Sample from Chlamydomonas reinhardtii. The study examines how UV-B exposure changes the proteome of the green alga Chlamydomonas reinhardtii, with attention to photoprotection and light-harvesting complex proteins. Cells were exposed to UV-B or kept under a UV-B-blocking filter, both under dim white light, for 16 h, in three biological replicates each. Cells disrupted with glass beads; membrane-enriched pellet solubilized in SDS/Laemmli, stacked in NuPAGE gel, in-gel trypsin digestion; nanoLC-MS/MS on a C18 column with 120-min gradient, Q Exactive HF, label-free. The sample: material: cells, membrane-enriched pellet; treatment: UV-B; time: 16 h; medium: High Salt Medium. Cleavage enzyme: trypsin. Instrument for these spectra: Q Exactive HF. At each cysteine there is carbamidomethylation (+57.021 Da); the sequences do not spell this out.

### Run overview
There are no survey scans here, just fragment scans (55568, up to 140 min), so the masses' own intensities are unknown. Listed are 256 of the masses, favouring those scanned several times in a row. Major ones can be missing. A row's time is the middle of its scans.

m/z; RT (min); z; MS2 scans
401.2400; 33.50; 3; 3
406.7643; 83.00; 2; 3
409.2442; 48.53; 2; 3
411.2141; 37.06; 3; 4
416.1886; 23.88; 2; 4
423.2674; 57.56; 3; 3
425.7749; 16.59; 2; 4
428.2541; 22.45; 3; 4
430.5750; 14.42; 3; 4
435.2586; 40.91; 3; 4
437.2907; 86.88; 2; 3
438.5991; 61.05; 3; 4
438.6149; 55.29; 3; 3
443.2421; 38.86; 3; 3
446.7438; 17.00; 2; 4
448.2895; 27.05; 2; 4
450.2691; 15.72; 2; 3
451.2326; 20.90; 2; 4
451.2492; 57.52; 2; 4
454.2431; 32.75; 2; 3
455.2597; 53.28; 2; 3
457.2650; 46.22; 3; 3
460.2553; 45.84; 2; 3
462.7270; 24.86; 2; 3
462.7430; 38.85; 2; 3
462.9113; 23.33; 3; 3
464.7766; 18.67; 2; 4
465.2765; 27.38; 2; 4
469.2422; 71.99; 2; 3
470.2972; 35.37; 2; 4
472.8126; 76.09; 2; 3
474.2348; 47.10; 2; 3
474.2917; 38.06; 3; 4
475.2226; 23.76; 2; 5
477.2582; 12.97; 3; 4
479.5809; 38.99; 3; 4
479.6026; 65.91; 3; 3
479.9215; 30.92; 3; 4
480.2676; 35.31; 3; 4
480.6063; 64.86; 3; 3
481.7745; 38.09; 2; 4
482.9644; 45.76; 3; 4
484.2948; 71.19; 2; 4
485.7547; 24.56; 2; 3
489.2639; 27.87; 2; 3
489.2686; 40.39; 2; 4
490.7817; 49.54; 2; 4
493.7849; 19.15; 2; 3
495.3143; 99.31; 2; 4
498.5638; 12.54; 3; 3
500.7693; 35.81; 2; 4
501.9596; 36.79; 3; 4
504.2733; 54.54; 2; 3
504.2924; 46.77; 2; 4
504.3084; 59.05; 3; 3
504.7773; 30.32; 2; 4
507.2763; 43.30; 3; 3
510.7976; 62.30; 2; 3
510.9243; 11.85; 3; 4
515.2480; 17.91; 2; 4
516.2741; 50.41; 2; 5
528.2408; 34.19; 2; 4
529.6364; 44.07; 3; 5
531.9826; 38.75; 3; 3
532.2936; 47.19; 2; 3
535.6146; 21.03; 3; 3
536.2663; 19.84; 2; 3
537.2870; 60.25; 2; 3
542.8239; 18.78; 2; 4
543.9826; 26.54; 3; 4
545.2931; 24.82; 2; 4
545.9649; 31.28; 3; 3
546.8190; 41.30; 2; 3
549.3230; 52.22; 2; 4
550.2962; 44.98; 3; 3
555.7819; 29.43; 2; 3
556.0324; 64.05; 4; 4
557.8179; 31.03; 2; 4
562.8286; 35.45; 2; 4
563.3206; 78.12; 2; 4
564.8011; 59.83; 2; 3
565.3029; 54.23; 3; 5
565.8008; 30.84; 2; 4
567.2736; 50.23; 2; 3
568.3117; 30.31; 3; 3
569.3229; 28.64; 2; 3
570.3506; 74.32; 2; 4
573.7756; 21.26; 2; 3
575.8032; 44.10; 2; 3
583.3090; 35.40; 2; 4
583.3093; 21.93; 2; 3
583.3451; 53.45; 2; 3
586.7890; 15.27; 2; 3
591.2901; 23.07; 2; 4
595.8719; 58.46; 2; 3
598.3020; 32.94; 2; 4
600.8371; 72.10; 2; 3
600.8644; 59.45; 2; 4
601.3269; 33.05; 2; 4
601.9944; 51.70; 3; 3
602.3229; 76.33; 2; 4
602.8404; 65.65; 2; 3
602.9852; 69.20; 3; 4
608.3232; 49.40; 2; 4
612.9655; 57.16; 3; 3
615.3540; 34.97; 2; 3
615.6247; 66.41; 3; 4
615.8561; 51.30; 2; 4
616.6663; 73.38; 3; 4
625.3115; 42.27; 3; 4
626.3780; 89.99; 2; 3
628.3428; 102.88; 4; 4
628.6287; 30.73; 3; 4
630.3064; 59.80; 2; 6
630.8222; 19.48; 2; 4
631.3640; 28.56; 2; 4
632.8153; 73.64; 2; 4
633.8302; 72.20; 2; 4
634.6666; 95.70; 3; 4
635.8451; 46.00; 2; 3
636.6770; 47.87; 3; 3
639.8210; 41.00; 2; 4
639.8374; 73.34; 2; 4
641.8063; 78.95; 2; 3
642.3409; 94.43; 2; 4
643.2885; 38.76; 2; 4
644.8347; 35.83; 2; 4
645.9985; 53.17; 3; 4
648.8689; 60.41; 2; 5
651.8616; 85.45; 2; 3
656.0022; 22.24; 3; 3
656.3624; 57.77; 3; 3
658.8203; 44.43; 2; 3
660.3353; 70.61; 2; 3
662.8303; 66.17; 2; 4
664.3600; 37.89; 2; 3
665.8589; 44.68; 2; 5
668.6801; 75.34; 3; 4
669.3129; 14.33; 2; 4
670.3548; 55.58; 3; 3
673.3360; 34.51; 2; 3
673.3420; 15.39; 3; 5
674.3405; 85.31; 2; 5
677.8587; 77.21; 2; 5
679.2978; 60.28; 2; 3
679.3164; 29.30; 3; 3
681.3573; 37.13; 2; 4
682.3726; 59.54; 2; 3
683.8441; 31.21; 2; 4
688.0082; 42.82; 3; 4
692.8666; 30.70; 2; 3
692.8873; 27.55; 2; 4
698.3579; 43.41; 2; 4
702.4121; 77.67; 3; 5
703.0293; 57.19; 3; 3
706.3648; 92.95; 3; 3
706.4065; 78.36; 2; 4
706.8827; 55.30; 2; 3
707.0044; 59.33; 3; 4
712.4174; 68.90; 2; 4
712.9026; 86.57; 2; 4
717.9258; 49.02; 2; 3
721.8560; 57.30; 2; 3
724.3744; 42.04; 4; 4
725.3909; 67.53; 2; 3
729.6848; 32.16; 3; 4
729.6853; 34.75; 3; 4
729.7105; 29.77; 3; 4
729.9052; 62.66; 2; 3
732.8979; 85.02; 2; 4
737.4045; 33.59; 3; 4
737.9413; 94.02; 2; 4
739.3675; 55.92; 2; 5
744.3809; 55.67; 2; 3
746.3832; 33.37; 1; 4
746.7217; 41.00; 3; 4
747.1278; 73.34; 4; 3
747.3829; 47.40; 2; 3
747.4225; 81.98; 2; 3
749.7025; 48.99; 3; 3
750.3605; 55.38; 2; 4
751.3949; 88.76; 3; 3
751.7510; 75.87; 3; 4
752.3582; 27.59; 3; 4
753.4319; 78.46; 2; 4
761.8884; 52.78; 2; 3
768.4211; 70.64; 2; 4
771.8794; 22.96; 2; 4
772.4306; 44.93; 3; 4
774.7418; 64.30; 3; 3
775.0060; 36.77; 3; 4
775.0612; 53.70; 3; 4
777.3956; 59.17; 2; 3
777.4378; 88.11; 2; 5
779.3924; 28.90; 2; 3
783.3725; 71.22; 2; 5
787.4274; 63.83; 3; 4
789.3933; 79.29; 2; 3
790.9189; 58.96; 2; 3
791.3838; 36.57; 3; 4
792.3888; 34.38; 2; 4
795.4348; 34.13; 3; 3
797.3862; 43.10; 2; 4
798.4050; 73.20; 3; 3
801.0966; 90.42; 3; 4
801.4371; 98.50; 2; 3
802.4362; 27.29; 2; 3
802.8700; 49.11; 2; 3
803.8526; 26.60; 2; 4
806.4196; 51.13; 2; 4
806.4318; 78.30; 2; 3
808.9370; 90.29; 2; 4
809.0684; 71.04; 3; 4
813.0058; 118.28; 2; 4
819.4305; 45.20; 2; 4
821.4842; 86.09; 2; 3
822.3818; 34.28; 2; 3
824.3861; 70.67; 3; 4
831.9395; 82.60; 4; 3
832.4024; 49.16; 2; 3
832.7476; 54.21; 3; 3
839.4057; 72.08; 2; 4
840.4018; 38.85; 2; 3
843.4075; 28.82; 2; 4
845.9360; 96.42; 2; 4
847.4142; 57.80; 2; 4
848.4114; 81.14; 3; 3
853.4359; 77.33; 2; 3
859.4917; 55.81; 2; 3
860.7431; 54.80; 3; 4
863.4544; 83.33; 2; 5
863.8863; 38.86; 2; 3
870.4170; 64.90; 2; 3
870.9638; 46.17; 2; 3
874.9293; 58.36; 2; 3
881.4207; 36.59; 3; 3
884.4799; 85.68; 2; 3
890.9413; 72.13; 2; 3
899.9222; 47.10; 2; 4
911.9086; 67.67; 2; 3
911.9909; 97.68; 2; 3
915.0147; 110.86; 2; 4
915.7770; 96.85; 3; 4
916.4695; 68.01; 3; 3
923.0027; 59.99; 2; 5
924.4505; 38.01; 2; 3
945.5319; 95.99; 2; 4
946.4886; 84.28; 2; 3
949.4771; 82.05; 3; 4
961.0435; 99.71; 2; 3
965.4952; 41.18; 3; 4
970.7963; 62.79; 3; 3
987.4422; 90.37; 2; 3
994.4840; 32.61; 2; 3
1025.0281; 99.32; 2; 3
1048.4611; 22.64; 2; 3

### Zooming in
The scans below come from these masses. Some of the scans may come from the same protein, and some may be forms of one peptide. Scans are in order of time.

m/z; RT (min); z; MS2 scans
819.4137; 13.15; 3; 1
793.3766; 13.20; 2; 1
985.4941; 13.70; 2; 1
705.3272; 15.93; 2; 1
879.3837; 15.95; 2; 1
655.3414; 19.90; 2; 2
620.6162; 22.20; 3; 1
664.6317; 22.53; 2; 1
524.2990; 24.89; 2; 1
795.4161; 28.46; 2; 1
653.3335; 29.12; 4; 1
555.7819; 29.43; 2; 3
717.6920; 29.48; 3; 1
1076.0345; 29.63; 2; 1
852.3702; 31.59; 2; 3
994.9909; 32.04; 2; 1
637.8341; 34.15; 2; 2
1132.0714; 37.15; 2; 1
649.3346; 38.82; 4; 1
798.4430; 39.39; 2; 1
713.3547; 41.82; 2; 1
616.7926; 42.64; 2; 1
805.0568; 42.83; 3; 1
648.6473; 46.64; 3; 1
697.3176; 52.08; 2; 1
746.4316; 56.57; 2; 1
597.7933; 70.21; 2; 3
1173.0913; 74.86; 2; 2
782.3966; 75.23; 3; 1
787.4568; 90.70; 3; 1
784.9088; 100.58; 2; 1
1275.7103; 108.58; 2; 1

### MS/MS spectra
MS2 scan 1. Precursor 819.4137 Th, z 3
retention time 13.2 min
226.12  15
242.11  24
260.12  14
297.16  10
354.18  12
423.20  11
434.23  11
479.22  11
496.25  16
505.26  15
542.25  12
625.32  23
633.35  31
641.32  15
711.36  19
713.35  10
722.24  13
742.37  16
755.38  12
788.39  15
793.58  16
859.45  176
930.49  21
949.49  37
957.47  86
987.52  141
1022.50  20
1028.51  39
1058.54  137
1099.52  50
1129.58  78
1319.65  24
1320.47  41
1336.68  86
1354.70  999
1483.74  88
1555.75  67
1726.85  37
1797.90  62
Fragment annotation: [(434.23, "y(4)"), (505.26, "y(5) +A"), (859.45, "y(8) +PEK"), (930.49, "y(9) +A"), (987.52, "y(10) +G"), (1058.54, "y(11) +A"), (1129.58, "y(12) +A"), (1354.70, "y(14) +PQ"), (1483.74, "y(15) +E"), (742.37, "y(15)++"), (1726.85, "y(18) +TAA"), (1797.90, "y(19) +A"), (260.12, "b(3) +STA"), (1336.68, "y(14)-H2O"), (242.11, "b(3)-H2O"), (542.25, "b(7)-H2O"), (641.32, "b(8)-H2O"), (226.12, "internal-PQ"), (297.16, "internal-PQA"), (496.25, "internal-PQAAGA")]
Best match: STAAGATVATAAEPQAAGAPEKATGEK
Conf.: 99%
From: tryptophan--tRNA ligase (CHLRE_05g238322v5, A0A2K3DSZ3)

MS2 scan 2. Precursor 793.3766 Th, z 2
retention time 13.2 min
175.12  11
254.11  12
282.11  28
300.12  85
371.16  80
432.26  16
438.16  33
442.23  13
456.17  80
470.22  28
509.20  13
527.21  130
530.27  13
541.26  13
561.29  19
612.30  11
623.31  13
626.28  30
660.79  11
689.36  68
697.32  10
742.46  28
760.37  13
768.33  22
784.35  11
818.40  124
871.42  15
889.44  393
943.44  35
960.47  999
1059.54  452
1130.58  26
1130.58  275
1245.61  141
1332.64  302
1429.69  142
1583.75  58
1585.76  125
Fragment annotation: [(175.12, "y(1) +R"), (432.26, "y(3) +KE"), (561.29, "y(4) +E"), (689.36, "y(5) +Q"), (818.40, "y(6) +E"), (889.44, "y(7) +A"), (960.47, "y(8) +A"), (1059.54, "y(9) +V"), (530.27, "y(9)++"), (1130.58, "y(10) +A"), (1245.61, "y(11) +D"), (623.31, "y(11)++"), (1332.64, "y(12) +S"), (1429.69, "y(13) +P"), (254.11, "b(3) +[+27.9949]-GAP"), (456.17, "b(5) +SD"), (527.21, "b(6) +A"), (626.28, "b(7) +V"), (697.32, "b(8) +A"), (871.42, "y(7)-H2O"), (943.44, "y(8)-NH3"), (438.16, "b(5)-H2O"), (509.20, "b(6)-H2O"), (282.11, "internal-PSD-H2O"), (300.12, "internal-PSD"), (371.16, "internal-APSD"), (470.22, "internal-PSDAV"), (541.26, "internal-PSDAVA")]
Best match: [+27.9949]-GAPSDAVAAEQEKER
Conf.: 85%
From: Eukaryotic translation initiation factor 3 subunit A (CHLRE_13g564250v5, A0A2K3CZ51)

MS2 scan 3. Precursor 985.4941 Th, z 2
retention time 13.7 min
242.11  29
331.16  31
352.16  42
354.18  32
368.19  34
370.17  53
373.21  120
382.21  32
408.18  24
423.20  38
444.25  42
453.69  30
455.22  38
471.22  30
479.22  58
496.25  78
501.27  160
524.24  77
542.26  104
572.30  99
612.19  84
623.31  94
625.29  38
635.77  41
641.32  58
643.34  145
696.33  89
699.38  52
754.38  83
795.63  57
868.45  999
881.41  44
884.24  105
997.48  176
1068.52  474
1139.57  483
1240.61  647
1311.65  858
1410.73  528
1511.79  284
Compared with scan 1, this peptide measures about 486.25 Da lighter. Moved by the same mass: that scan's y(8) to 373.21 (y(3) here), y(9) to 444.25 (y(4) here), y(10) to 501.27 (y(5) here), y(11) to 572.30 (y(6) here), y(12) to 643.34 (y(7) here).
Fragment annotation: [(373.21, "y(3) +PEK"), (444.25, "y(4) +A"), (501.27, "y(5) +G"), (572.30, "y(6) +A"), (643.34, "y(7) +A"), (868.45, "y(9) +PQ"), (997.48, "y(10) +E"), (1068.52, "y(11) +A"), (1139.57, "y(12) +A"), (1240.61, "y(13) +T"), (1311.65, "y(14) +A"), (1410.73, "y(15) +V"), (331.16, "b(4)"), (754.38, "y(8)-NH3"), (242.11, "b(3)-H2O"), (370.17, "b(5)-H2O"), (542.26, "b(7)-H2O"), (641.32, "b(8)-H2O"), (368.19, "internal-PQAA"), (496.25, "internal-PQAAGA")]
Best match: STAAGATVATAAEPQAAGAPEK
Conf.: 99%
From: tryptophan--tRNA ligase (CHLRE_05g238322v5, A0A2K3DSZ3)

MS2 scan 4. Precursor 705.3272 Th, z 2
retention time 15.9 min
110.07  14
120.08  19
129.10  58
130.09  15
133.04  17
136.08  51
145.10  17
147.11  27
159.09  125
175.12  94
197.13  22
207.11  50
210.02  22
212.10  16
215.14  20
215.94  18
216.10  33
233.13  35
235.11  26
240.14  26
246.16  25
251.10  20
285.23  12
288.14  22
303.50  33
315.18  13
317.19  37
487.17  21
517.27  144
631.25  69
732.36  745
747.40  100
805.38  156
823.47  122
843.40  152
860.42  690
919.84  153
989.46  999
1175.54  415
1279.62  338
Fragment annotation: [(175.12, "y(1) +R"), (246.16, "y(2) +A"), (317.19, "y(3) +A"), (517.27, "y(5) +AE"), (732.36, "y(7) +SQ"), (860.42, "y(8) +Q"), (989.46, "y(9) +E"), (1175.54, "y(10) +W"), (235.11, "b(2) +AY"), (843.40, "y(8)-NH3"), (207.11, "a(2)"), (136.08, "imm Y"), (159.09, "imm W")]
Best match: AYWEQSQAEAAR
Conf.: 99%
From: Eukaryotic translation initiation factor 3 subunit A (CHLRE_13g564250v5, A0A2K3CZ51)

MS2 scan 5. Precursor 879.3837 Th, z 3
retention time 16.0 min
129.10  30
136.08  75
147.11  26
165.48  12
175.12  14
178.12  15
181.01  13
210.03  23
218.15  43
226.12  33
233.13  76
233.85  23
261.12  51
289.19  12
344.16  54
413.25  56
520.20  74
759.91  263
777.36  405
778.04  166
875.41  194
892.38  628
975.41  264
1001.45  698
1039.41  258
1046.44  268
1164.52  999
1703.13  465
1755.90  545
Fragment annotation: [(147.11, "y(1) +K"), (218.15, "y(2) +A"), (777.36, "y(7)"), (892.38, "y(8) +D"), (1039.41, "y(9) +M[+15.9949]"), (413.25, "b(4)"), (1001.45, "b(9)"), (1164.52, "b(10) +Y"), (129.10, "y(1)-H2O"), (226.12, "b(2)-NH3"), (233.13, "internal-YP-CO"), (261.12, "internal-YP"), (136.08, "imm Y")]
Best match: NKGINTEEDYPYTAM[+15.9949]DGQCDVAK via the M+1 peak
Conf.: 90%
From: Uncharacterized protein (CHLRE_09g407700v5, A0A2K3DFE4)

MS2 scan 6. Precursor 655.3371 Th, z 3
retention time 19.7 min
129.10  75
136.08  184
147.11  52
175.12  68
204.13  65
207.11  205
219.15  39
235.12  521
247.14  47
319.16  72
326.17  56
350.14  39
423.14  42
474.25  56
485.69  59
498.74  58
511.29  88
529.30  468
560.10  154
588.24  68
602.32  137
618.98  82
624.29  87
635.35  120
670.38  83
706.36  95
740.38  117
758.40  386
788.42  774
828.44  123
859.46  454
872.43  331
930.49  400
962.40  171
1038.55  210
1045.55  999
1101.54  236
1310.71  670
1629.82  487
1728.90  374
Fragment annotation: -
Best match: no peptide assigned

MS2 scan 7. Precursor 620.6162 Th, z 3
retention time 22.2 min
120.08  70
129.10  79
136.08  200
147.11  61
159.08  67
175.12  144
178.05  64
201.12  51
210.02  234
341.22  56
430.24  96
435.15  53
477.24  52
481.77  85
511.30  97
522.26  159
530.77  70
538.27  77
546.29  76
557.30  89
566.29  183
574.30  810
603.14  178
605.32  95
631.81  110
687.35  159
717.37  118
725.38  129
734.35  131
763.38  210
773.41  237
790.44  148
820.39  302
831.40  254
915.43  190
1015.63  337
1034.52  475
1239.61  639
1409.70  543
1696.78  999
Fragment annotation: [(175.12, "y(1) +R"), (790.44, "y(6)"), (481.77, "y(8)++ +TA"), (574.30, "y(10)++ +GQ"), (631.81, "y(11)++ +D"), (1409.70, "y(12) +F"), (820.39, "y(14)++ +DD"), (1696.78, "y(15) +G"), (773.41, "y(6)-NH3"), (201.12, "internal-SL"), (435.15, "internal-GDDF"), (120.08, "imm F"), (136.08, "imm Y")]
Best match: YGDDFDGQTASLCVRR
Conf.: 99%
From: a variant or close relative of Ferredoxin--NADP reductase, chloroplastic (PETH, P53991)

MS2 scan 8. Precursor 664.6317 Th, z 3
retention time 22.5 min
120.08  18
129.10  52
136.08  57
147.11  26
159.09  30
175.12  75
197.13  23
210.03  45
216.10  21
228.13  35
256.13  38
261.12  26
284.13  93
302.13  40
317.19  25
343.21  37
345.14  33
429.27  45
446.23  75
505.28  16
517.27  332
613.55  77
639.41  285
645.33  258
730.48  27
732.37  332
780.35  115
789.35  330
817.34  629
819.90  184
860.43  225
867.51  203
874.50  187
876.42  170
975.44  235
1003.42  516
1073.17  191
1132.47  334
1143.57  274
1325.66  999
Compared with scan 4, the neutral mass is about 582.23 Da heavier. Recurring here: that scan's y(1), y(3), y(5), y(7) and y(8). Shifted by that mass: scan 4's b(2) to 817.34 (b(7) here).
Fragment annotation: [(175.12, "y(1) +R"), (317.19, "y(3) +AA"), (446.23, "y(4) +E"), (517.27, "y(5) +A"), (645.33, "y(6) +Q"), (732.37, "y(7) +S"), (860.43, "y(8) +Q"), (876.42, "y(15)++"), (817.34, "b(7)"), (1003.42, "b(8) +W"), (1132.47, "b(9) +E"), (975.44, "a(8)"), (216.10, "internal-QS"), (345.14, "internal-EQS"), (136.08, "imm Y"), (159.09, "imm W")]
Best match: [-17.0265]-QEADRAYWEQSQAEAAR
Conf.: 99%
From: Eukaryotic translation initiation factor 3 subunit A (CHLRE_13g564250v5, A0A2K3CZ51)

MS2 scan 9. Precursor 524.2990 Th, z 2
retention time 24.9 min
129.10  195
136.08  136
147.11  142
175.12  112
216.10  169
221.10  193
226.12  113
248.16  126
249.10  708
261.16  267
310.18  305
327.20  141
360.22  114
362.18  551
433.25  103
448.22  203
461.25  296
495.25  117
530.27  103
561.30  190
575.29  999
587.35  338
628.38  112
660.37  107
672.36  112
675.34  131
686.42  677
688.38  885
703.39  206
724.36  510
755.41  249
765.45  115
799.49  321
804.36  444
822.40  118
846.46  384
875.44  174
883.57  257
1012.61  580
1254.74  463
Fragment annotation: [(147.11, "y(1) +K"), (261.16, "y(2) +N"), (360.22, "y(3) +V"), (587.35, "y(5) +NL"), (686.42, "y(6) +V"), (799.49, "y(7) +L"), (249.10, "b(2) +[-17.0265]-QH"), (362.18, "b(3) +L"), (461.25, "b(4) +V"), (575.29, "b(5) +N"), (688.38, "b(6) +L"), (129.10, "y(1)-H2O"), (221.10, "a(2)"), (433.25, "a(4)"), (327.20, "internal-LVN")]
Best match: [-17.0265]-QHLVNLVNK
Conf.: 99%
From: Eukaryotic translation initiation factor 3 subunit A (CHLRE_13g564250v5, A0A2K3CZ51)

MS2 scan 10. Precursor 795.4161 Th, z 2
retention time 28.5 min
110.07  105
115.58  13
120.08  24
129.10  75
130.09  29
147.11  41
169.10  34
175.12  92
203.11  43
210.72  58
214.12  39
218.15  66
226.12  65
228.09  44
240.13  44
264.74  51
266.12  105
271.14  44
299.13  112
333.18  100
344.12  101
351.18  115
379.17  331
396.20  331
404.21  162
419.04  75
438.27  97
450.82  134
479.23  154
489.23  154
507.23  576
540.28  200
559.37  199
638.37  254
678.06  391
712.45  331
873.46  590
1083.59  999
Fragment annotation: [(147.11, "y(1) +K"), (218.15, "y(2) +A"), (333.18, "y(3) +D"), (404.21, "y(4) +A"), (1083.59, "y(11)"), (379.17, "b(4)"), (507.23, "b(5) +Q"), (873.46, "b(9)"), (129.10, "y(1)-H2O"), (130.09, "y(1)-NH3"), (489.23, "b(5)-H2O"), (214.12, "a(3)"), (351.18, "a(4)"), (226.12, "internal-QP"), (266.12, "internal-HQ"), (110.07, "imm H")]
Best match: [+27.9949]-AAAHQPVAVAIEADAK
Conf.: 30%
From: Uncharacterized protein (CHLRE_09g407700v5, A0A2K3DFE4), if the peptide is right

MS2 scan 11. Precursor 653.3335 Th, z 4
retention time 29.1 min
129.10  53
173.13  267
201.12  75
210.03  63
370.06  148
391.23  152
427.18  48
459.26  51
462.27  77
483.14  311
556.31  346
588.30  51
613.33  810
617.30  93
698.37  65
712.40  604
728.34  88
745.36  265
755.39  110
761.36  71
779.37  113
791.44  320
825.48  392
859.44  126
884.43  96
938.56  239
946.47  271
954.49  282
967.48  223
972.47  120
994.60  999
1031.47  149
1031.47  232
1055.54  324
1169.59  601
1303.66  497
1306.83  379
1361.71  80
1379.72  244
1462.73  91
Fragment annotation: [(391.23, "y(3) +PFK"), (462.27, "y(4) +A"), (791.44, "y(7) +SNK"), (954.49, "y(8) +Y"), (1055.54, "y(9) +T"), (1169.59, "y(10) +N"), (1379.72, "y(12) +PL"), (201.12, "b(2) +TV"), (129.10, "y(1)-H2O"), (1361.71, "y(12)-H2O"), (755.39, "y(13)-NH3++"), (173.13, "a(2)"), (698.37, "internal-PTKLEE")]
Best match: TVPTKLEEGEM[+15.9949]PLNTYSNKAPFK
Conf.: 90%
From: Ferredoxin--NADP reductase, chloroplastic (PETH, P53991)

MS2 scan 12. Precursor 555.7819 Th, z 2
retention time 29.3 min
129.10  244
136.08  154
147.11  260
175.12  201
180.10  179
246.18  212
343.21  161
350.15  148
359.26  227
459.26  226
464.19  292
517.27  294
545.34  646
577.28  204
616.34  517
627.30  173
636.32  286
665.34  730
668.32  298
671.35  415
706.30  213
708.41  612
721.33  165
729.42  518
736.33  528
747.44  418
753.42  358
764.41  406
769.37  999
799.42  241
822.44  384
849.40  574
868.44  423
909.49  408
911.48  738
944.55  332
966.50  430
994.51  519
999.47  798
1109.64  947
Fragment annotation: [(147.11, "y(1) +K"), (246.18, "y(2) +V"), (359.26, "y(3) +I"), (545.34, "y(4) +W"), (708.41, "y(5) +Y"), (822.44, "y(6) +N"), (909.49, "y(7) +S"), (966.50, "y(8) +G"), (129.10, "y(1)-H2O"), (464.19, "internal-NYW"), (136.08, "imm Y")]
Best match: GSGSNYWIVK
Conf.: 99%
From: Uncharacterized protein (CHLRE_09g407700v5, A0A2K3DFE4)

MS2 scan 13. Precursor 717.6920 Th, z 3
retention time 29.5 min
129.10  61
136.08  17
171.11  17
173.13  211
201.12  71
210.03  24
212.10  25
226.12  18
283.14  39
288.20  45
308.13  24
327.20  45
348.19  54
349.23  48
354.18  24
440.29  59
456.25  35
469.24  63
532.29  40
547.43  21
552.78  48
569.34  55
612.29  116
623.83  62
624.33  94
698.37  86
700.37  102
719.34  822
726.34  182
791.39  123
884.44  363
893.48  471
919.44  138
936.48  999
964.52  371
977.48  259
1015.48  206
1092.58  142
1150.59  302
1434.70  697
Fragment annotation: [(348.19, "y(3) +SNK"), (612.29, "y(5) +TY"), (726.34, "y(6) +N"), (936.48, "y(8) +PL"), (201.12, "b(2) +TV"), (129.10, "y(1)-H2O"), (919.44, "y(8)-NH3"), (173.13, "a(2)"), (327.20, "internal-PTK"), (440.29, "internal-PTKL"), (698.37, "internal-PTKLEE"), (136.08, "imm Y")]
Best match: TVPTKLEEGEMPLNTYSNK
Conf.: 90%
From: Ferredoxin--NADP reductase, chloroplastic (PETH, P53991)

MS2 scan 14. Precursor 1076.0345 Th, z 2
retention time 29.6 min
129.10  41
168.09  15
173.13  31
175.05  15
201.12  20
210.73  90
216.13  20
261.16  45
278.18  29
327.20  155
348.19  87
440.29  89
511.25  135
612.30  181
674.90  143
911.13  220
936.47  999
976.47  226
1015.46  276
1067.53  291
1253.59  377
Same neutral mass as scan 13, at another charge and at about the same time. Recurring here: scan 13's b(2), y(3), y(5) and y(8).
Fragment annotation: [(261.16, "y(2) +NK"), (348.19, "y(3) +S"), (511.25, "y(4) +Y"), (612.30, "y(5) +T"), (936.47, "y(8) +PLN"), (1067.53, "y(9) +M"), (1253.59, "y(11) +GE"), (201.12, "b(2) +TV"), (129.10, "y(1)-H2O"), (173.13, "a(2)"), (327.20, "internal-PTK"), (440.29, "internal-PTKL")]
Best match: TVPTKLEEGEMPLNTYSNK
Conf.: 90%
From: Ferredoxin--NADP reductase, chloroplastic (PETH, P53991)

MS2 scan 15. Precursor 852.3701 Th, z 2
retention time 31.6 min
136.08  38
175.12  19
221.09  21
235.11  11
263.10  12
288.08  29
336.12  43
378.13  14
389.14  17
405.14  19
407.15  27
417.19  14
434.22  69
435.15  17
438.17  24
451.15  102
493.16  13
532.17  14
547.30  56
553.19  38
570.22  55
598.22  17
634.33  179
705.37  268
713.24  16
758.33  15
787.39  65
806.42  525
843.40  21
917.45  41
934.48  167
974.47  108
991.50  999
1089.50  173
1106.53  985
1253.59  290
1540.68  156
Compared with scan 7, this peptide measures about 156.10 Da lighter. The peaks in common include scan 7's y(1). Moved by the same mass: that scan's y(6) to 634.33 (y(5) here), y(12) to 1253.59 (y(11) here), y(15) to 1540.68 (y(14) here).
Fragment annotation: [(175.12, "y(1) +R"), (434.22, "y(3) +CV"), (547.30, "y(4) +L"), (634.33, "y(5) +S"), (705.37, "y(6) +A"), (806.42, "y(7) +T"), (934.48, "y(8) +Q"), (991.50, "y(9) +G"), (1106.53, "y(10) +D"), (1253.59, "y(11) +F"), (1540.68, "y(14) +GDD"), (221.09, "b(2) +YG"), (336.12, "b(3) +D"), (451.15, "b(4) +D"), (598.22, "b(5) +F"), (713.24, "b(6) +D"), (417.19, "y(3)-NH3"), (917.45, "y(8)-NH3"), (974.47, "y(9)-NH3"), (1089.50, "y(10)-NH3"), (570.22, "a(5)"), (235.11, "internal-DF-CO"), (263.10, "internal-DF"), (288.08, "internal-GDD"), (378.13, "internal-DDF"), (435.15, "internal-GDDF"), (136.08, "imm Y")]
Best match: YGDDFDGQTASLCVR
Conf.: 99%
From: a variant or close relative of Ferredoxin--NADP reductase, chloroplastic (PETH, P53991)

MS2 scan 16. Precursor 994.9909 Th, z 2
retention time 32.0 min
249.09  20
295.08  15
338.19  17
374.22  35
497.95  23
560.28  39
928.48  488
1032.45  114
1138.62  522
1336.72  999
Fragment annotation: [(374.22, "y(3) +AQR"), (560.28, "y(5) +AD"), (928.48, "y(9)"), (1138.62, "y(11) +PL"), (1336.72, "y(13) +PT"), (249.09, "internal-TM[+15.9949]"), (295.08, "internal-M[+15.9949]M[+15.9949]")]
Best match: AVTM[+15.9949]M[+15.9949]SPTPLPLSAADAQR
Conf.: 90%
From: Eukaryotic translation initiation factor 3 subunit A (CHLRE_13g564250v5, A0A2K3CZ51)

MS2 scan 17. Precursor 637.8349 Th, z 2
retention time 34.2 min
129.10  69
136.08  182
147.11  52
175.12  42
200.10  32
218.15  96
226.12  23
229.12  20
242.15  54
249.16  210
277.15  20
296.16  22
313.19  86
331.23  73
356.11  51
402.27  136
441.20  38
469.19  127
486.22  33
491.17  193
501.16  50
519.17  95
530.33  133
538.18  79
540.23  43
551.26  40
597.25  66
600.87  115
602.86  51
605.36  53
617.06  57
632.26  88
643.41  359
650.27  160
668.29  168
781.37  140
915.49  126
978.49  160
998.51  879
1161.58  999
Fragment annotation: [(147.11, "y(1) +K"), (218.15, "y(2) +A"), (331.23, "y(3) +I"), (402.27, "y(4) +A"), (530.33, "y(5) +Q"), (643.41, "y(6) +L"), (998.51, "y(9) +D[-18.0106]EE"), (1161.58, "y(10) +Y"), (277.15, "b(2) +LY"), (632.26, "b(5) +D[-18.0106]EE"), (129.10, "y(1)-H2O"), (249.16, "a(2)"), (200.10, "internal-QA"), (242.15, "internal-LQ"), (313.19, "internal-LQA"), (356.11, "internal-D[-18.0106]EE"), (469.19, "internal-D[-18.0106]EEL"), (519.17, "internal-YD[-18.0106]EE"), (136.08, "imm Y")]
Best match: LYD[-18.0106]EELQAIAK
Conf.: 60%
Could also be: LYDEE[-18.0106]LQAIAK [15%]; LYDE[-18.0106]ELQAIAK [10%]
The doubt is over which residue is modified.
From: Ferredoxin--NADP reductase, chloroplastic (PETH, P53991)

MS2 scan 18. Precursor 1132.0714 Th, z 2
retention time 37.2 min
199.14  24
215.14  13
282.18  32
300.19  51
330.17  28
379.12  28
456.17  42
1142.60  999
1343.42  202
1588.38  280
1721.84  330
Fragment annotation: [(1142.60, "y(10)"), (199.14, "b(2) +VV"), (300.19, "b(3) +T"), (282.18, "b(3)-H2O"), (215.14, "internal-TI"), (330.17, "internal-TID"), (456.17, "internal-PEND")]
Best match: VVTIDSYEDVPENDEVALKK
Conf.: 60%
From: Uncharacterized protein (CHLRE_09g407700v5, A0A2K3DFE4), if the peptide is right

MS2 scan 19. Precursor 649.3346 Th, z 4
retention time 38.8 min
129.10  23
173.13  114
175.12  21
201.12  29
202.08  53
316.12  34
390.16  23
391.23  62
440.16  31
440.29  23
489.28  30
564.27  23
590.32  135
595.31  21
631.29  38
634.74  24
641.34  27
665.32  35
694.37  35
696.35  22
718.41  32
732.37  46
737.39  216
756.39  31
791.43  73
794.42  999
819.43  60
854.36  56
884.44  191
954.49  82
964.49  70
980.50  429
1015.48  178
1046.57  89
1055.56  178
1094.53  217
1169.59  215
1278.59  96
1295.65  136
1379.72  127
Compared with scan 11, this peptide measures about 16.00 Da lighter. The peaks in common include that scan's b(2), y(3), y(7), y(8), y(9), y(10) and y(12).
Fragment annotation: [(391.23, "y(3) +PFK"), (791.43, "y(7)"), (954.49, "y(8) +Y"), (1055.56, "y(9) +T"), (1169.59, "y(10) +N"), (1379.72, "y(12) +PL"), (201.12, "b(2) +TV"), (129.10, "y(1)-H2O"), (173.13, "a(2)"), (440.29, "internal-PTKL")]
Best match: TVPTKLEEGEMPLNTYSNKAPFK
Conf.: 90%
From: Ferredoxin--NADP reductase, chloroplastic (PETH, P53991)
Further peaks fit a co-eluting peptide: SNNWGFTNLSR (2+), giving y(1) 175.12, b(2) 202.08, b(3) 316.12, y(4) 489.28, y(5) 590.32, y(6) 737.39, y(7) 794.42, y(8) 980.50, y(9) 1094.53

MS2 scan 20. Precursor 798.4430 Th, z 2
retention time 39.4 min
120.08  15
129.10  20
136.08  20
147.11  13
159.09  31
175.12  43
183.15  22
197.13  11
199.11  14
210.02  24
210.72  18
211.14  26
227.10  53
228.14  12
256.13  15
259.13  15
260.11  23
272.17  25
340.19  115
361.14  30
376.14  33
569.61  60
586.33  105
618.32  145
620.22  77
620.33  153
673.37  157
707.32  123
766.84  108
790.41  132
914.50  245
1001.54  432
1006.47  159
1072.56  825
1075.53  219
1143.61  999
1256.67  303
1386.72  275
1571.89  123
Fragment annotation: [(175.12, "y(1) +R"), (586.33, "y(6)"), (673.37, "y(7) +S"), (914.50, "y(9) +QL"), (1001.54, "y(10) +S"), (1072.56, "y(11) +A"), (1143.61, "y(12) +A"), (211.14, "b(2) +LP"), (340.19, "b(3) +E"), (620.33, "y(13)-NH3++"), (183.15, "a(2)"), (197.13, "internal-PV"), (199.11, "internal-PE-CO"), (227.10, "internal-PE"), (256.13, "internal-SAP")]
Best match: LPELAASQLSGSAPVR
Conf.: 99%
From: Eukaryotic translation initiation factor 3 subunit A (CHLRE_13g564250v5, A0A2K3CZ51)

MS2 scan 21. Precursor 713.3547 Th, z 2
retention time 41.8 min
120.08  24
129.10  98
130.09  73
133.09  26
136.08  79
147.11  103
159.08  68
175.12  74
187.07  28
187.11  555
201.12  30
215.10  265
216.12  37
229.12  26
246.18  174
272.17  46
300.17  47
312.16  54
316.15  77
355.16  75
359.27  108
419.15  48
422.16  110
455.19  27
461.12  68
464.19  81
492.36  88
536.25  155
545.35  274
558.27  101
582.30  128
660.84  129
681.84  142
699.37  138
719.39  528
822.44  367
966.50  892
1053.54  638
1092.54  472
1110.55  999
Against scan 12, the neutral mass is about 315.15 Da heavier. Shared peaks include that scan's y(1), y(2), y(3), y(4), y(6) and y(8).
Fragment annotation: [(147.11, "y(1) +K"), (246.18, "y(2) +V"), (359.27, "y(3) +I"), (545.35, "y(4) +W"), (822.44, "y(6) +NY"), (966.50, "y(8) +GS"), (1053.54, "y(9) +S"), (1110.55, "y(10) +G"), (215.10, "b(2) +DV"), (316.15, "b(3) +T"), (129.10, "y(1)-H2O"), (130.09, "y(1)-NH3"), (1092.54, "y(10)-H2O"), (355.16, "b(4)-H2O"), (187.11, "a(2)"), (159.08, "internal-TG"), (201.12, "internal-VT"), (300.17, "internal-WI"), (136.08, "imm Y")]
Best match: DVTGSGSNYWIVK
Conf.: 99%
From: Uncharacterized protein (CHLRE_09g407700v5, A0A2K3DFE4)

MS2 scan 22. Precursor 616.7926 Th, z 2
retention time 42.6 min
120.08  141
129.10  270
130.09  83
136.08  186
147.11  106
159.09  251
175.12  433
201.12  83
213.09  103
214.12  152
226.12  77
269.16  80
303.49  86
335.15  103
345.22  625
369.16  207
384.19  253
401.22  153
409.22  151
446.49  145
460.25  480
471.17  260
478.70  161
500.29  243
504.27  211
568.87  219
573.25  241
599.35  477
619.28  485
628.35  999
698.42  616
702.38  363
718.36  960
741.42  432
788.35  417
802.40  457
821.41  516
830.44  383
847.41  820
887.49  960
Fragment annotation: [(147.11, "y(1) +K"), (504.27, "y(4) +VEE"), (619.28, "y(5) +D"), (718.36, "y(6) +V"), (847.41, "y(7) +E"), (129.10, "y(1)-H2O"), (130.09, "y(1)-NH3"), (369.16, "b(3)-NH3"), (159.09, "imm W")]
Best match: QAWEVDVEEK
Conf.: 99%
From: Eukaryotic translation initiation factor 3 subunit A (CHLRE_13g564250v5, A0A2K3CZ51)

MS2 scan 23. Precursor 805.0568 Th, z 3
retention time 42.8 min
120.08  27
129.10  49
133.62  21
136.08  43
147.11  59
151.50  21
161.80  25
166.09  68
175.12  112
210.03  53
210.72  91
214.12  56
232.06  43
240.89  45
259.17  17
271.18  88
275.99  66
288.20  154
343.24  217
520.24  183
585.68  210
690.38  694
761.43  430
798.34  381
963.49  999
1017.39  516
Fragment annotation: [(147.11, "y(1) +K"), (343.24, "y(3) +PV"), (690.38, "y(6) +PSY"), (761.43, "y(7) +A"), (963.49, "y(9) +AM"), (129.10, "y(1)-H2O"), (136.08, "imm Y")]
Best match: LKM[+15.9949]GSTDAEGLCGIAMAPSYPVK via the M+1 peak
Conf.: 55%
From: Uncharacterized protein (CHLRE_09g407700v5, A0A2K3DFE4), if the peptide is right

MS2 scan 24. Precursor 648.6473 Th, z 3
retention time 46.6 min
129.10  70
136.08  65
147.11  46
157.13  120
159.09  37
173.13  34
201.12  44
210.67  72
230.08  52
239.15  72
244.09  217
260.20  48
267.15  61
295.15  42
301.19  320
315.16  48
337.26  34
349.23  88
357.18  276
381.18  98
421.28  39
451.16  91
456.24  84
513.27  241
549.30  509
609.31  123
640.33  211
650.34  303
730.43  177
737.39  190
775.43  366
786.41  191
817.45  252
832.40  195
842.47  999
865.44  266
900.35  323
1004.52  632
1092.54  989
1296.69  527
Fragment annotation: [(147.11, "y(1) +K"), (260.20, "y(2) +I"), (730.43, "y(6)"), (817.45, "y(7) +S"), (900.35, "b(7)"), (129.10, "y(1)-H2O")]
Best match: NM[+15.9949]CHQVNINSLEEVIK
Conf.: 90%
From: Eukaryotic translation initiation factor 3 subunit A (CHLRE_13g564250v5, A0A2K3CZ51)

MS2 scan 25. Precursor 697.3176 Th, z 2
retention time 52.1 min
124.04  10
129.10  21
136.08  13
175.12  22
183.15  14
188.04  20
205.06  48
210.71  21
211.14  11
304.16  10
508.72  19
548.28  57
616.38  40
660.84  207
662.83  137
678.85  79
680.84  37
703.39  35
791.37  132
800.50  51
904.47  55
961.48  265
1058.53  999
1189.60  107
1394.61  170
Fragment annotation: [(175.12, "y(1) +R"), (304.16, "y(2) +E"), (548.28, "y(4) +ML"), (791.37, "y(6) +QD"), (904.47, "y(7) +I"), (961.48, "y(8) +G"), (1058.53, "y(9) +P"), (205.06, "b(2) +GM[+15.9949]")]
Best match: GM[+15.9949]MPGIQDMLER
Conf.: 98%
From: Ferredoxin--NADP reductase, chloroplastic (PETH, P53991)

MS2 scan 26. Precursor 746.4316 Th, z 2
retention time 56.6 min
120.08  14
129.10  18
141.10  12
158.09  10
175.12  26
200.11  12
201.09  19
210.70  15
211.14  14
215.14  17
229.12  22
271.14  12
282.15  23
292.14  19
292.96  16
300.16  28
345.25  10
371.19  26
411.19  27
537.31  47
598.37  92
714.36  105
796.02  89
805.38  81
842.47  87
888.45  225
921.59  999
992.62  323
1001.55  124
Fragment annotation: [(175.12, "y(1) +R"), (598.37, "y(6)"), (921.59, "y(9) +PLL"), (992.62, "y(10) +A"), (201.09, "b(2) +EA"), (300.16, "b(3) +V"), (158.09, "y(1)-NH3"), (282.15, "b(3)-H2O"), (411.19, "b(4)-H2O"), (211.14, "internal-PL"), (229.12, "internal-VE")]
Best match: EAVEAAPLLPAAALR
Conf.: 90%
From: Peptidase S49 domain-containing protein (CHLRE_06g267700v5, A0A2K3DN59)

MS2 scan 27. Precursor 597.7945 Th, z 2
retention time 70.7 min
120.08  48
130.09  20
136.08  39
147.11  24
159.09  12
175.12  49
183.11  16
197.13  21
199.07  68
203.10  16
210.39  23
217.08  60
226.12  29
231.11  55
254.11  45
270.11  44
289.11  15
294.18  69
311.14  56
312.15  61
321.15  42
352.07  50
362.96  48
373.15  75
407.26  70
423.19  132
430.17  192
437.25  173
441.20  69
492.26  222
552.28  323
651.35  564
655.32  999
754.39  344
Fragment annotation: [(175.12, "y(1) +R"), (492.26, "y(4) +SVM"), (655.32, "y(5) +Y"), (754.39, "y(6) +V"), (312.15, "b(3) +[-17.0265]-QLS"), (441.20, "b(4) +E"), (423.19, "b(4)-H2O"), (197.13, "a(2)"), (199.07, "internal-SE-H2O"), (217.08, "internal-SE"), (136.08, "imm Y")]
Best match: [-17.0265]-QLSEVYSVMR
Conf.: 99%
From: Eukaryotic translation initiation factor 3 subunit A (CHLRE_13g564250v5, A0A2K3CZ51)

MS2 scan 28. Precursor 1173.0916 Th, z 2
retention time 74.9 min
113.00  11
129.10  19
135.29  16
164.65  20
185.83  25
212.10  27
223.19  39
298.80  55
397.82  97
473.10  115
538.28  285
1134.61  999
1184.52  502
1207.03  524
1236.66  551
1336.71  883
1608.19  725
Fragment annotation: [(538.28, "y(4)"), (1134.61, "y(10)"), (1336.71, "y(12) +TT"), (129.10, "y(1)-H2O")]
Best match: IEDGPEGPTITTPLDGTIYDLK
Conf.: 60%
From: Rieske-like [2Fe-2S] domain-containing protein (CHLRE_09g395650v5, A8IZY2), if the peptide is right

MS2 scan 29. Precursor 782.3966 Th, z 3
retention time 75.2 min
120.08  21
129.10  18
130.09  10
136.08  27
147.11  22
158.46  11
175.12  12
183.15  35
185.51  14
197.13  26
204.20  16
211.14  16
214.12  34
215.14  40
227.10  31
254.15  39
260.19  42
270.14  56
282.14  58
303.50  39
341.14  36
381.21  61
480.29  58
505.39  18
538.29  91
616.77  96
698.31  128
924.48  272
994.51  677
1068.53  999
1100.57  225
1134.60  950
Fragment annotation: [(147.11, "y(1) +K"), (260.19, "y(2) +L"), (538.29, "y(4) +YD"), (924.48, "y(8)"), (1134.60, "y(10) +PL"), (994.51, "y(19)++"), (698.31, "b(7)"), (129.10, "y(1)-H2O"), (130.09, "y(1)-NH3"), (215.14, "a(2)"), (183.15, "internal-PL-CO"), (211.14, "internal-PL"), (227.10, "internal-PE"), (341.14, "internal-GPEG"), (136.08, "imm Y")]
Best match: IEDGPEGPTITTPLDGTIYDLK
Conf.: 90%
From: Rieske-like [2Fe-2S] domain-containing protein (CHLRE_09g395650v5, A8IZY2)

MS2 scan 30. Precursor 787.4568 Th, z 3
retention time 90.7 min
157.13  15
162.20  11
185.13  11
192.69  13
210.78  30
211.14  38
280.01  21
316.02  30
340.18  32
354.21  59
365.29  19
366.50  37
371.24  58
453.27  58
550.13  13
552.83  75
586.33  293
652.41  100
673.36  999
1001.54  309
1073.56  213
Relative to scan 20, the neutral mass is about 764.48 Da heavier. Shared peaks include that scan's y(6), y(7) and y(10).
Fragment annotation: [(371.24, "y(3) +PVR"), (586.33, "y(6) +GSA"), (673.36, "y(7) +S"), (1001.54, "y(10) +SQL"), (185.13, "b(2) +LA"), (552.83, "b(10)++"), (354.21, "y(3)-NH3"), (157.13, "a(2)"), (211.14, "internal-PL"), (340.18, "internal-LPE"), (453.27, "internal-PLLE")]
Best match: LAPLLEKLPELAASQLSGSAPVR
Conf.: 90%
From: Eukaryotic translation initiation factor 3 subunit A (CHLRE_13g564250v5, A0A2K3CZ51)

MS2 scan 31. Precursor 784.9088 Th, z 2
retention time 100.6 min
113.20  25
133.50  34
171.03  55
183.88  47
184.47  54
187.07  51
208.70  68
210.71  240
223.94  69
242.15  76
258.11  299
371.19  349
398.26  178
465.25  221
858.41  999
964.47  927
Fragment annotation: [(858.41, "y(7)"), (187.07, "b(2) +[+27.9949]-SA"), (258.11, "b(3) +A"), (371.19, "b(4) +L"), (242.15, "internal-LQ"), (465.25, "internal-VLHD")]
Best match: [+27.9949]-SAALQVLHDVICSK
Conf.: 35%
From: Eukaryotic translation initiation factor 3 subunit A (CHLRE_13g564250v5, A0A2K3CZ51), if the peptide is right

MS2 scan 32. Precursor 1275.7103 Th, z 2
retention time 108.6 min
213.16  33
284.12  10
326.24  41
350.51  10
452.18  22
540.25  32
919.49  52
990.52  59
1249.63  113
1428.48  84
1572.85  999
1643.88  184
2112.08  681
Fragment annotation: [(919.49, "y(9)"), (990.52, "y(10) +A"), (1249.63, "y(12) +CV"), (1572.85, "y(15) +PLI"), (1643.88, "y(16) +A"), (2112.08, "y(21)"), (213.16, "b(2) +VL"), (326.24, "b(3) +L"), (284.12, "internal-PAD")]
Best match: VLLLPADANAPLICVATGTGIAPFR
Conf.: 90%
From: Ferredoxin--NADP reductase, chloroplastic (PETH, P53991)

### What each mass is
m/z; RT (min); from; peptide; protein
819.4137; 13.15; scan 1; STAAGATVATAAEPQAAGAPEKATGEK; tryptophan--tRNA ligase (A0A2K3DSZ3)
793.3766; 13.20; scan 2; [+27.9949]-GAPSDAVAAEQEKER; Eukaryotic translation initiation factor 3 subunit A (A0A2K3CZ51)
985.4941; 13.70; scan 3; STAAGATVATAAEPQAAGAPEK; tryptophan--tRNA ligase (A0A2K3DSZ3)
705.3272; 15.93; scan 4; AYWEQSQAEAAR; Eukaryotic translation initiation factor 3 subunit A (A0A2K3CZ51)
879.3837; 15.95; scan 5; NKGINTEEDYPYTAM[+15.9949]DGQCDVAK via the M+1 peak; Uncharacterized protein (A0A2K3DFE4)
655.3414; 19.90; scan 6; unassigned; -
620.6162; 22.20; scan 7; YGDDFDGQTASLCVRR; a variant or close relative of PETH
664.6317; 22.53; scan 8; [-17.0265]-QEADRAYWEQSQAEAAR; Eukaryotic translation initiation factor 3 subunit A (A0A2K3CZ51)
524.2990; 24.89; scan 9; [-17.0265]-QHLVNLVNK; Eukaryotic translation initiation factor 3 subunit A (A0A2K3CZ51)
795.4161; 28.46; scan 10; [+27.9949]-AAAHQPVAVAIEADAK (only a guess); Uncharacterized protein (A0A2K3DFE4), if the peptide is right
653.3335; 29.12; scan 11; TVPTKLEEGEM[+15.9949]PLNTYSNKAPFK; PETH
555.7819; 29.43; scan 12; GSGSNYWIVK; Uncharacterized protein (A0A2K3DFE4)
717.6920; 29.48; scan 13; TVPTKLEEGEMPLNTYSNK; PETH
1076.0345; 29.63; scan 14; TVPTKLEEGEMPLNTYSNK; PETH
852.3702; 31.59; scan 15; YGDDFDGQTASLCVR; a variant or close relative of PETH
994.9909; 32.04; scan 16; AVTM[+15.9949]M[+15.9949]SPTPLPLSAADAQR; Eukaryotic translation initiation factor 3 subunit A (A0A2K3CZ51)
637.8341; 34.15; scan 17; LYD[-18.0106]EELQAIAK (site uncertain); PETH
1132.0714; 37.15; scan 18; VVTIDSYEDVPENDEVALKK (uncertain); Uncharacterized protein (A0A2K3DFE4), if the peptide is right
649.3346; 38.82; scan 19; TVPTKLEEGEMPLNTYSNKAPFK; PETH
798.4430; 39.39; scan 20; LPELAASQLSGSAPVR; Eukaryotic translation initiation factor 3 subunit A (A0A2K3CZ51)
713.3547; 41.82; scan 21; DVTGSGSNYWIVK; Uncharacterized protein (A0A2K3DFE4)
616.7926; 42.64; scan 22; QAWEVDVEEK; Eukaryotic translation initiation factor 3 subunit A (A0A2K3CZ51)
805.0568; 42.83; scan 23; LKM[+15.9949]GSTDAEGLCGIAMAPSYPVK via the M+1 peak (uncertain); Uncharacterized protein (A0A2K3DFE4), if the peptide is right
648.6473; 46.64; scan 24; NM[+15.9949]CHQVNINSLEEVIK; Eukaryotic translation initiation factor 3 subunit A (A0A2K3CZ51)
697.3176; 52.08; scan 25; GM[+15.9949]MPGIQDMLER; PETH
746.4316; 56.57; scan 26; EAVEAAPLLPAAALR; Peptidase S49 domain-containing protein (A0A2K3DN59)
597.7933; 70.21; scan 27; [-17.0265]-QLSEVYSVMR; Eukaryotic translation initiation factor 3 subunit A (A0A2K3CZ51)
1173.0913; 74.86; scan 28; IEDGPEGPTITTPLDGTIYDLK (uncertain); Rieske-like [2Fe-2S] domain-containing protein (A8IZY2), if the peptide is right
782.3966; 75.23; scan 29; IEDGPEGPTITTPLDGTIYDLK; Rieske-like [2Fe-2S] domain-containing protein (A8IZY2)
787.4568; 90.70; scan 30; LAPLLEKLPELAASQLSGSAPVR; Eukaryotic translation initiation factor 3 subunit A (A0A2K3CZ51)
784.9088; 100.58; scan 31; [+27.9949]-SAALQVLHDVICSK (only a guess); Eukaryotic translation initiation factor 3 subunit A (A0A2K3CZ51), if the peptide is right
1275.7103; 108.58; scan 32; VLLLPADANAPLICVATGTGIAPFR; PETH

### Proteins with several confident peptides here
- Scans 1 and 3: 2 peptides of tryptophan--tRNA ligase (CHLRE_05g238322v5, A0A2K3DSZ3). These scans cover residues 40-66 of its 414 residues.
- Scans 2, 4, 8, 9, 16, 20, 22, 24, 27 and 30: 10 peptides of Eukaryotic translation initiation factor 3 subunit A (CHLRE_13g564250v5, A0A2K3CZ51). These scans cover residues 83-98, 210-218, 346-360, 424-446, 468-477, 543-561, 719-735 and 739-748 of its 1033 residues. Scan 31 may belong here too.
- Scans 5, 12 and 21: 3 peptides of Uncharacterized protein (CHLRE_09g407700v5, A0A2K3DFE4). These scans cover residues 212-234 and 305-317 of its 501 residues. Scans 10, 18 and 23 may belong here too.
- Scans 7, 11, 13, 14, 15, 17, 19, 25 and 32: 7 peptides of Ferredoxin--NADP reductase, chloroplastic (PETH, P53991) or of its close relatives.